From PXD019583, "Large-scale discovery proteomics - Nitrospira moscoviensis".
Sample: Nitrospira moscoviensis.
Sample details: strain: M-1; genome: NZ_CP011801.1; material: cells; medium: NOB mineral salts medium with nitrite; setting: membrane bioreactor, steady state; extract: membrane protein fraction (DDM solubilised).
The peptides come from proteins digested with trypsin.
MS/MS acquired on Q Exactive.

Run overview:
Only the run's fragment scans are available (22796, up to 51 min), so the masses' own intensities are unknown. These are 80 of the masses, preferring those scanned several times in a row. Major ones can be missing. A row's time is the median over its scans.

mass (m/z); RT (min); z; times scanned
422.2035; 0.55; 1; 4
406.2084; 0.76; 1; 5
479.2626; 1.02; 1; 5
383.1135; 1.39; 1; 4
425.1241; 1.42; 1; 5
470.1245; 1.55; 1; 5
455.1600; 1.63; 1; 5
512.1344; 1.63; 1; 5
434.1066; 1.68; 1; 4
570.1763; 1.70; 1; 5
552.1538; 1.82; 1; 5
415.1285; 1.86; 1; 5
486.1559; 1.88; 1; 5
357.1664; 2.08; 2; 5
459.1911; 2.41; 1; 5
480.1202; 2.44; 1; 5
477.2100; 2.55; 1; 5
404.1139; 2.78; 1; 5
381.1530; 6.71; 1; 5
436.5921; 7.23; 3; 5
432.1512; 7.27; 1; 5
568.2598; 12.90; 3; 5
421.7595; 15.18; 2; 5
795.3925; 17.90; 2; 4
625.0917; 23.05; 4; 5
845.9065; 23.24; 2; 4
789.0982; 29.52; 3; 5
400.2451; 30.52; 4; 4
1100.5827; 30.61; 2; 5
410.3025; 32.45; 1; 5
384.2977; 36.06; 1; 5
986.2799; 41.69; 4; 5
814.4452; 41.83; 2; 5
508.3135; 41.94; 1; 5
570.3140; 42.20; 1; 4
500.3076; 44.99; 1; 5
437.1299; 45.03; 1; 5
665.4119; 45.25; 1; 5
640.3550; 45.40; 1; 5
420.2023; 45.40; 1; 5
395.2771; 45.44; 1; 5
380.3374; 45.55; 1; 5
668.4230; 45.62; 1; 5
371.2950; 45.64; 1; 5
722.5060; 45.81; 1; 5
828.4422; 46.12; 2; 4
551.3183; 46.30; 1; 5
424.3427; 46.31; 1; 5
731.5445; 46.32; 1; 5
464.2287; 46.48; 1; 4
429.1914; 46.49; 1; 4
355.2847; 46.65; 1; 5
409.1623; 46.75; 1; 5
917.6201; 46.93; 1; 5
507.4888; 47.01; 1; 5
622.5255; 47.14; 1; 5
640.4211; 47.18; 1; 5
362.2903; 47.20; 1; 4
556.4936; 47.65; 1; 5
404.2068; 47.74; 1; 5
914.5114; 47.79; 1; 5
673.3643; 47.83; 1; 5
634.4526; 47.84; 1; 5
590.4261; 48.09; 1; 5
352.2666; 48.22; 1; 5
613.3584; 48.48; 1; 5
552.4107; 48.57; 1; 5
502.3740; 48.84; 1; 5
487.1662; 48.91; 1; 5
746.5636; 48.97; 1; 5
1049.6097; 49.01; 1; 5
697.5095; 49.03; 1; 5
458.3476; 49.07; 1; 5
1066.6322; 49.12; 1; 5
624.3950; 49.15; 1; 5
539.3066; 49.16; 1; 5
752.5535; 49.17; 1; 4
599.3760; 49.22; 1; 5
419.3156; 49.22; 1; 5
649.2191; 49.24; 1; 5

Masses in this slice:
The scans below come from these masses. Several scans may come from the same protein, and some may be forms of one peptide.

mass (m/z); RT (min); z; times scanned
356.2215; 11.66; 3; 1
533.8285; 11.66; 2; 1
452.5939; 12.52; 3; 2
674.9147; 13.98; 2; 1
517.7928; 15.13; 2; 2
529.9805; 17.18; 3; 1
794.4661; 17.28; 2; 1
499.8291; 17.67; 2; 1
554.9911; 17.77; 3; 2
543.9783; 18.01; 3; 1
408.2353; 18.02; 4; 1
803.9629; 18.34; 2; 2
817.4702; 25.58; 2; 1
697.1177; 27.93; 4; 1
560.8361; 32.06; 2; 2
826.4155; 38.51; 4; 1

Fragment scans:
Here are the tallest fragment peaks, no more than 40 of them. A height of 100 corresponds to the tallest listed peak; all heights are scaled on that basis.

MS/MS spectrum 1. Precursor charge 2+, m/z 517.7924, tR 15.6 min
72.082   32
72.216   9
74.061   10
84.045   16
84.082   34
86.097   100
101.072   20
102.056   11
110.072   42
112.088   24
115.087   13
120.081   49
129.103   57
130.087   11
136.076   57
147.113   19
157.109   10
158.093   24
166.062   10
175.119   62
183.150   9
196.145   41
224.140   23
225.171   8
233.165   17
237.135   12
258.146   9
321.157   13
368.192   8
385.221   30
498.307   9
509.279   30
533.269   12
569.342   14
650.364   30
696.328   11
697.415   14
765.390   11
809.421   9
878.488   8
Best candidate: RLDLAQYR (0.99)
From: ATP synthase subunit alpha (atpA, A0A0K2G725)
Annotation:
84.045 → imm Q-NH3
86.097 → imm L/I
101.072 → imm Q
112.088 → imm R-NH3
136.076 → imm Y
157.109 → y1-H2O
158.093 → y1-NH3
175.119 → y1
321.157 → y2-NH3
368.192 → b3-NH3
385.221 → b3
498.307 → b4
509.279 → parent-NH3 2+
569.342 → b5
650.364 → y5
765.390 → y6

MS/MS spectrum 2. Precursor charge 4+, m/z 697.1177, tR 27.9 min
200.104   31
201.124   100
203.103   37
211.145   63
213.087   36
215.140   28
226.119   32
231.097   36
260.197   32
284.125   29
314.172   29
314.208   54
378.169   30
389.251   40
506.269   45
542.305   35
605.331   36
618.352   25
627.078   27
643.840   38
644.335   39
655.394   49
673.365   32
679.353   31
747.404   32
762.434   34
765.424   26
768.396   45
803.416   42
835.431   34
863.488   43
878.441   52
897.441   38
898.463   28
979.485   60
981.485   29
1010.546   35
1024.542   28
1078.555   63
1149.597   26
Best candidate: LPAPPSEGRVDLQLYAGPKEYDTLR (0.60)
From: Membrane protein insertase YidC (oxaA, A0A0K2G780), if the peptide is right
Annotation:
211.145 → b2
389.251 → y3
768.396 → y13-H2O 2+
835.431 → y22 3+
1010.546 → y17-NH3 2+
1078.555 → y9
1149.597 → y10

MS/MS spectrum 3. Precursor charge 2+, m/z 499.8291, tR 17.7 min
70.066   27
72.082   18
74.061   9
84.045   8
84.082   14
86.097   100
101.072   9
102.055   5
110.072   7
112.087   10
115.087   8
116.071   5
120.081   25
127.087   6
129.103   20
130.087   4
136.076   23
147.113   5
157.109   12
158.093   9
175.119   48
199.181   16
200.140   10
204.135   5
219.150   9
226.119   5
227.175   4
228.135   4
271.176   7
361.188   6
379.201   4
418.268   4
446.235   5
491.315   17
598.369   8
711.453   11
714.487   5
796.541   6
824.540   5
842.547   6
Best candidate: RQLSLLLR (0.99)
From: ATP synthase subunit alpha (atpA, A0A0K2G725)
Annotation:
84.045 → imm Q-NH3
86.097 → imm L/I
101.072 → imm Q
112.087 → imm R-NH3
157.109 → y1-H2O
158.093 → y1-NH3
175.119 → y1
199.181 → internal LL-CO
227.175 → internal LL
271.176 → y2-NH3
491.315 → parent-NH3 2+
598.369 → b5
711.453 → b6
714.487 → y6
796.541 → a7
824.540 → b7
842.547 → y7

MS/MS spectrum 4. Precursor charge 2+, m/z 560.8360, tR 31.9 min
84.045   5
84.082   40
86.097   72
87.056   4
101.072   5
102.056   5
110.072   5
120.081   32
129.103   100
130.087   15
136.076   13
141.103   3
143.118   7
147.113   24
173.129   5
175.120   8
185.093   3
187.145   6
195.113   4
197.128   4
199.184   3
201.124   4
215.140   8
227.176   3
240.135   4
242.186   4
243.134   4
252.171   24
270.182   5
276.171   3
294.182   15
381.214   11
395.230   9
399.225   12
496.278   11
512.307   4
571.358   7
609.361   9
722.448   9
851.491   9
Best candidate: [Formyl]-LKEIITTFK (0.90)
From: ATP synthase subunit alpha (atpA, A0A0K2G725)
Annotation:
84.045 → imm E-H2O
84.082 → imm K-NH3
86.097 → imm L/I
102.056 → imm E
120.081 → imm F
129.103 → y1-H2O
130.087 → y1-NH3
147.113 → y1
187.145 → internal IT-CO
197.128 → internal IT-H2O
215.140 → internal IT
227.176 → internal II
242.186 → a2
243.134 → internal EI
252.171 → b2-H2O
270.182 → b2
276.171 → y2-H2O
294.182 → y2
381.214 → b3-H2O
395.230 → y3
399.225 → b3
496.278 → y4
512.307 → b4
609.361 → y5
722.448 → y6
851.491 → y7

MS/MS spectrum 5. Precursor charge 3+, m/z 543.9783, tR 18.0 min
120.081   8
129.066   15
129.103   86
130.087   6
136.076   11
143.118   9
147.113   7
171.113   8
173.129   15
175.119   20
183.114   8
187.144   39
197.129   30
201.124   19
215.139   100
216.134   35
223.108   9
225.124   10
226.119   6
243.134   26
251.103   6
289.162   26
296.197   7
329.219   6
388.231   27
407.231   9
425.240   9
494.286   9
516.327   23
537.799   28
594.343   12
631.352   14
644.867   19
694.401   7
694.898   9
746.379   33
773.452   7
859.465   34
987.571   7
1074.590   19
Best candidate: EIVTISKIDDKVGGR (0.99)
From: ATP synthase subunit alpha (atpA, A0A0K2G725)
Annotation:
173.129 → internal VT-CO
175.119 → y1
183.114 → internal VT-H2O
201.124 → internal VT
215.139 → a2
216.134 → internal SK
225.124 → b2-H2O
243.134 → b2
289.162 → y3
329.219 → internal ISK
388.231 → y4
425.240 → b4-H2O
494.286 → y9 2+
516.327 → y5
537.799 → y10 2+
594.343 → y11 2+
631.352 → y6
644.867 → y12 2+
694.401 → y13 2+
694.898 → y13 2+ 13C
746.379 → y7
859.465 → y8
987.571 → y9
1074.590 → y10

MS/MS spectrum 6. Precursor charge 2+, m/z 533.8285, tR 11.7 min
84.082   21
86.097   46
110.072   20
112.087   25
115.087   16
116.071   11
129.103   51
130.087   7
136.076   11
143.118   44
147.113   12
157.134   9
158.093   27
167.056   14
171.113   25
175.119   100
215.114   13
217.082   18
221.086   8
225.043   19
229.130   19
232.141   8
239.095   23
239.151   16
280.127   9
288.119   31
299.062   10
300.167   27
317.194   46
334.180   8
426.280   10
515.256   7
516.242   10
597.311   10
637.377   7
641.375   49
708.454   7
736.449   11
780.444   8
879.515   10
Best candidate: GIVRPNVVGR (0.99)
From: Putative Surface antigen D15 (NITMOv2_0725, A0A0K2G862)
Annotation:
86.097 → imm L/I
112.087 → imm R-NH3
143.118 → a2
158.093 → y1-NH3
171.113 → b2
175.119 → y1
215.114 → y2-NH3
232.141 → y2
426.280 → b4
637.377 → b6
641.375 → y6
708.454 → a7
736.449 → b7
780.444 → y7-NH3
879.515 → y8-NH3

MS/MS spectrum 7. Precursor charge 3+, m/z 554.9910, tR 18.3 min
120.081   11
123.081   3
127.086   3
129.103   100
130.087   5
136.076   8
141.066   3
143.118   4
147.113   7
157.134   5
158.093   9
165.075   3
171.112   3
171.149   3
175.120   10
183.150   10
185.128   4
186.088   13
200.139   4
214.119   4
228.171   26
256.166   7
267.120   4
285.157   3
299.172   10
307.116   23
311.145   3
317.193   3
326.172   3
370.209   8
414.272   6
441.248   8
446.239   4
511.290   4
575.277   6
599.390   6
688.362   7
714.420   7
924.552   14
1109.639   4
Best candidate: [Carbamidomethyl]-VVNAIGQPIDGKGPIK (0.70)
From: ATP synthase subunit alpha (atpA, A0A0K2G725), if the peptide is right
Annotation:
129.103 → a1
130.087 → y1-NH3
143.118 → internal IG-CO
147.113 → y1
157.134 → internal AI-CO
158.093 → internal NA-CO
171.112 → internal IG
185.128 → internal AI
186.088 → internal NA
214.119 → internal VN
228.171 → a2
256.166 → b2
285.157 → internal VNA
299.172 → internal NAI
326.172 → internal PID
370.209 → b3
414.272 → y4
441.248 → b4
511.290 → internal PIDGK
599.390 → y6
714.420 → y7
924.552 → y9
1109.639 → y11

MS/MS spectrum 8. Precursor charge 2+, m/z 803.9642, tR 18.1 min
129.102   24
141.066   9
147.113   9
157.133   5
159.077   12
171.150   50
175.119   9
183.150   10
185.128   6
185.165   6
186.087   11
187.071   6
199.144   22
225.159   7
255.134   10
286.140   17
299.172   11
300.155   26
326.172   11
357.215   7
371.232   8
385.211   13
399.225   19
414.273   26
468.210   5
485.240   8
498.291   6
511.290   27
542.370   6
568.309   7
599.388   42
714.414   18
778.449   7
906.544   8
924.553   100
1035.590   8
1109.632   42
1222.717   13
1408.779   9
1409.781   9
Best candidate: VVN[Deamidated]AIGQPIDGKGPIK (0.95)
From: ATP synthase subunit alpha (atpA, A0A0K2G725)
Annotation:
129.102 → y1-H2O
147.113 → y1
157.133 → internal AI-CO
159.077 → internal N[Deamidated]A-CO
171.150 → a2
185.128 → internal AI
186.087 → internal GQ
187.071 → internal N[Deamidated]A
199.144 → b2
286.140 → internal VN[Deamidated]A
299.172 → internal IGQ
300.155 → internal N[Deamidated]AI
326.172 → internal PID
357.215 → a4
385.211 → b4
399.225 → internal VN[Deamidated]AI
414.273 → y4
498.291 → b5
511.290 → internal PIDGK
542.370 → y5
568.309 → internal PIDGKG
599.388 → y6
714.414 → y7
906.544 → y9-H2O
924.553 → y9
1035.590 → y10-NH3
1109.632 → y11
1222.717 → y12
1408.779 → y14
1409.781 → y14 13C

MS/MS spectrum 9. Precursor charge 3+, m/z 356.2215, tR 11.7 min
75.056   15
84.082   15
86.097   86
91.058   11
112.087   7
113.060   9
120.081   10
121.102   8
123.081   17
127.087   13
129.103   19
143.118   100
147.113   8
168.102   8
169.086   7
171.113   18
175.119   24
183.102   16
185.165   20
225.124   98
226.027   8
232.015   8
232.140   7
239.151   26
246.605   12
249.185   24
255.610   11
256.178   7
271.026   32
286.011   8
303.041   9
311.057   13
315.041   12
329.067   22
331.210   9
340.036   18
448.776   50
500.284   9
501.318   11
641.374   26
The same neutral mass as scan 6, at another charge and at about the same time. The peaks in common include that scan's b2, y1, y2 and y6.
Best candidate: GIVRPNVVGR (0.99)
From: Putative Surface antigen D15 (NITMOv2_0725, A0A0K2G862)
Annotation:
86.097 → imm L/I
112.087 → imm R-NH3
143.118 → a2
171.113 → b2
175.119 → y1
232.140 → y2
331.210 → y3
448.776 → y8 2+
641.374 → y6

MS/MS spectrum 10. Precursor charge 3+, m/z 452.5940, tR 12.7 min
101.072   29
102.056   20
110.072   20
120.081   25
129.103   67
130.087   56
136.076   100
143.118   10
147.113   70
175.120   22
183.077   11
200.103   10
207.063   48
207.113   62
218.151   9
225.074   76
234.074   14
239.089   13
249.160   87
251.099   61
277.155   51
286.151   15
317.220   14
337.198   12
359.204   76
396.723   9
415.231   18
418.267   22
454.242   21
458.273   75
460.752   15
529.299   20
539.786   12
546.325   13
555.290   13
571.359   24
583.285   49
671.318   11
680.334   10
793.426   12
Best candidate: QSVREPLQTGIK (0.90)
From: ATP synthase subunit alpha (atpA, A0A0K2G725)
Annotation:
101.072 → a1
102.056 → imm E
129.103 → y1-H2O
130.087 → y1-NH3
147.113 → y1
317.220 → y3
396.723 → b7-H2O 2+
418.267 → y4
454.242 → b4-NH3
460.752 → b8-H2O 2+
529.299 → y5-NH3
539.786 → b10-H2O 2+
546.325 → y5
583.285 → b5-NH3
680.334 → b6-NH3
793.426 → b7-NH3

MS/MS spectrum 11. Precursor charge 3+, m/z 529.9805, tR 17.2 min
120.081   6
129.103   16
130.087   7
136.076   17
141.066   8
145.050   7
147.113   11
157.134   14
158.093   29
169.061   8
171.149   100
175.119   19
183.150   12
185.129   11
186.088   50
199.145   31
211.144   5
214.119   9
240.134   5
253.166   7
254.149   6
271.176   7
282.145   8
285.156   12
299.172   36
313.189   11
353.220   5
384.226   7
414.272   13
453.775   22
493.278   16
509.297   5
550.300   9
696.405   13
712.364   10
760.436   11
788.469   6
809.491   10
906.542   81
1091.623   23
Compared with scan 8, this peptide measures about 18.99 Da lighter. The peaks in common include that scan's b2, y1 and y4.
Best candidate: VVNAIGQPID[Dehydrated]GKGPIK (0.85)
From: ATP synthase subunit alpha (atpA, A0A0K2G725)
Annotation:
129.103 → y1-H2O
130.087 → y1-NH3
147.113 → y1
157.134 → internal AI-CO
158.093 → internal NA-CO
171.149 → a2
183.150 → internal PI-CO
185.129 → internal AI
186.088 → internal NA
199.145 → b2
211.144 → internal PI
214.119 → internal VN
285.156 → internal VNA
299.172 → internal NAI
313.189 → b3
384.226 → b4
414.272 → y4
453.775 → y9 2+
493.278 → internal PID[Dehydrated]GK
509.297 → y10-NH3 2+
550.300 → internal PID[Dehydrated]GKG
696.405 → y7
809.491 → y8
906.542 → y9
1091.623 → y11

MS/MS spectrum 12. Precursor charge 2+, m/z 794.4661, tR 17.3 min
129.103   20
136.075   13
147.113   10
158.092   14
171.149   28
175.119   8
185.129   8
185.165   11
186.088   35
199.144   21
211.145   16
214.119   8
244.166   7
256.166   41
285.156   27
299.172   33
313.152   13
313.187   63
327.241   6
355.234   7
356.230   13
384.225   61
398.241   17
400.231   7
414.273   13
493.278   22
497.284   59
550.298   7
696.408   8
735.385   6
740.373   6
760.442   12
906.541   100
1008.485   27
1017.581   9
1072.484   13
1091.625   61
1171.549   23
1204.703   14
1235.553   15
The same neutral mass as scan 11, at another charge and at about the same time. Recurring here: scan 11's b2, b3, b4, y1, y4, y7, y9 and y11.
Best candidate: VVNAIGQPID[Dehydrated]GKGPIK (0.75)
From: ATP synthase subunit alpha (atpA, A0A0K2G725), if the peptide is right
Annotation:
129.103 → y1-H2O
147.113 → y1
158.092 → internal NA-CO
171.149 → a2
185.129 → internal AI
186.088 → internal NA
199.144 → b2
211.145 → internal PI
214.119 → internal VN
285.156 → internal VNA
299.172 → internal NAI
313.187 → b3
356.230 → a4
384.225 → b4
398.241 → internal VNAI
414.273 → y4
493.278 → internal PID[Dehydrated]GK
550.298 → internal PID[Dehydrated]GKG
696.408 → y7
906.541 → y9
1017.581 → y10-NH3
1091.625 → y11
1204.703 → y12

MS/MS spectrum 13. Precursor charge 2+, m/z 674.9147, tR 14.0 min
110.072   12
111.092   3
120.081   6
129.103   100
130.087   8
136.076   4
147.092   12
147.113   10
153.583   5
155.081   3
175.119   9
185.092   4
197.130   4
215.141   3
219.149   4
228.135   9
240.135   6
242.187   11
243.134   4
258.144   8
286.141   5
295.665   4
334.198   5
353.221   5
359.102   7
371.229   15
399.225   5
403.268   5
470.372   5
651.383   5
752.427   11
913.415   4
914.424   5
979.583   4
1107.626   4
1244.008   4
Best candidate: LKEIITTFKQK (0.99)
From: ATP synthase subunit alpha (atpA, A0A0K2G725)
Annotation:
120.081 → imm F
129.103 → y1-H2O
130.087 → y1-NH3
147.113 → y1
242.187 → b2
258.144 → y2-NH3
353.221 → b3-H2O
371.229 → b3
403.268 → y3
651.383 → y5
752.427 → y6
1107.626 → y9

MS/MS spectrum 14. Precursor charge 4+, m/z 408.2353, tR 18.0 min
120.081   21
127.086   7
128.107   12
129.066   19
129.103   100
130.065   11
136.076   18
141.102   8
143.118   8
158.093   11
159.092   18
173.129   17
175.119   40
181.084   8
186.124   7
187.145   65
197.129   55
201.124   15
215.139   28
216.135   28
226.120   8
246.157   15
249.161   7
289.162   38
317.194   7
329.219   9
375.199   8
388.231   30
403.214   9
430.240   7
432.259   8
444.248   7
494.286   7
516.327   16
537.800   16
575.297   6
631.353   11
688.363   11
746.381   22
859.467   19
Same neutral mass as scan 5, at another charge and at about the same time. Shared peaks include scan 5's y3, y4, y5, y6, y7, y8, y9 2+ and y10 2+.
Best candidate: EIVTISKIDDKVGGR (0.99)
From: ATP synthase subunit alpha (atpA, A0A0K2G725)
Annotation:
158.093 → y1-NH3
175.119 → y1
215.139 → a2
289.162 → y3
329.219 → internal ISK
388.231 → y4
430.240 → y8 2+
444.248 → internal SKID
494.286 → y9 2+
516.327 → y5
537.800 → y10 2+
631.353 → y6
746.381 → y7
859.467 → y8

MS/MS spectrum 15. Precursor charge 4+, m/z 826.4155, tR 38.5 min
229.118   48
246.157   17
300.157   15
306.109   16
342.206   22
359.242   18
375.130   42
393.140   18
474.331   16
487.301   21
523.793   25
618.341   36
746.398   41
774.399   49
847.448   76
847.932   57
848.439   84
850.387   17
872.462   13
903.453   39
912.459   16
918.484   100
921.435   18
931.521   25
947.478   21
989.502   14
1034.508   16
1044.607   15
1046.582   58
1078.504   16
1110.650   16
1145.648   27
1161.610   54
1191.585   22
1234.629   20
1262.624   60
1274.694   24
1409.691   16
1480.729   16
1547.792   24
Best candidate: LDLAQYREMAAFAQFGSELDKATQMQLAR (0.99)
From: ATP synthase subunit alpha (atpA, A0A0K2G725)
Annotation:
229.118 → b2
246.157 → y2
300.157 → internal DLA
342.206 → b3
359.242 → y3
487.301 → y4
523.793 → y9 2+
618.341 → y5
746.398 → y6
774.399 → y14 2+
847.448 → y7
847.932 → y15 2+
848.439 → y15 2+ 13C
903.453 → y16-NH3 2+
918.484 → y8
947.478 → y17 2+
989.502 → b8
1046.582 → y9
1161.610 → y10
1191.585 → b10
1234.629 → a11
1262.624 → b11
1274.694 → y11
1409.691 → b12
1480.729 → b13
1547.792 → y14

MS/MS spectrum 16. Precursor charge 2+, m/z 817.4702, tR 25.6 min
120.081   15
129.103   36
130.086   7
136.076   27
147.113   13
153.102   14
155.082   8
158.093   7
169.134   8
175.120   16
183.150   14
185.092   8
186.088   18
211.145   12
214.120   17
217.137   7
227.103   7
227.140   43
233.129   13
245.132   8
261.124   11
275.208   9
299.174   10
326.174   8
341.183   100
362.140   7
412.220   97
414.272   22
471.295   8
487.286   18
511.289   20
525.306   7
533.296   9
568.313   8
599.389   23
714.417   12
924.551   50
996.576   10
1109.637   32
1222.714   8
Compared with scan 8, this peptide measures about 27.01 Da heavier. Recurring here: scan 8's y1, y4, y6, y7, y9, y11 and y12. Shifted by that mass: that scan's b4 to 412.220, b5 to 525.306.
Best candidate: [Formyl]-VVNAIGQPIDGKGPIK (0.90)
From: ATP synthase subunit alpha (atpA, A0A0K2G725)
Annotation:
129.103 → y1-H2O
130.086 → y1-NH3
147.113 → y1
155.082 → internal GP
158.093 → internal NA-CO
183.150 → internal PI-CO
186.088 → internal NA
211.145 → internal PI
214.120 → internal VN
227.140 → b2
299.174 → internal NAI
326.174 → internal PID
341.183 → b3
412.220 → b4
414.272 → y4
511.289 → internal PIDGK
525.306 → b5
568.313 → internal PIDGKG
599.389 → y6
714.417 → y7
924.551 → y9
1109.637 → y11
1222.714 → y12

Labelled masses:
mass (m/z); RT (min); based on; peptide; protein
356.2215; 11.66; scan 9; GIVRPNVVGR; Putative Surface antigen D15 (A0A0K2G862)
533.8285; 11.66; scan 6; GIVRPNVVGR; Putative Surface antigen D15 (A0A0K2G862)
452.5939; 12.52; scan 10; QSVREPLQTGIK; atpA
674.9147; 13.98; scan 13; LKEIITTFKQK; atpA
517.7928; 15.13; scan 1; RLDLAQYR; atpA
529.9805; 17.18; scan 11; VVNAIGQPID[Dehydrated]GKGPIK; atpA
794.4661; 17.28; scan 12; VVNAIGQPID[Dehydrated]GKGPIK (uncertain); atpA, if the peptide is right
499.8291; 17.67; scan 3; RQLSLLLR; atpA
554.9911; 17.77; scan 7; [Carbamidomethyl]-VVNAIGQPIDGKGPIK (uncertain); atpA, if the peptide is right
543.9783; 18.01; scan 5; EIVTISKIDDKVGGR; atpA
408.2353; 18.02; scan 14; EIVTISKIDDKVGGR; atpA
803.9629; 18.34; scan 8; VVN[Deamidated]AIGQPIDGKGPIK; atpA
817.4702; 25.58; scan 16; [Formyl]-VVNAIGQPIDGKGPIK; atpA
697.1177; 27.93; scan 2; LPAPPSEGRVDLQLYAGPKEYDTLR (uncertain); oxaA, if the peptide is right
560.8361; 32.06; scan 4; [Formyl]-LKEIITTFK; atpA
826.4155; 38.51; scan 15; LDLAQYREMAAFAQFGSELDKATQMQLAR; atpA

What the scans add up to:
- Scans 1, 3, 4, 5, 8, 10, 11, 13, 14, 15 and 16: 8 peptides of ATP synthase subunit alpha (atpA, A0A0K2G725). These scans cover residues 107-122, 140-151, 271-278, 383-412 and 474-499 of its 505 residues. Scans 7 and 12 may belong here too.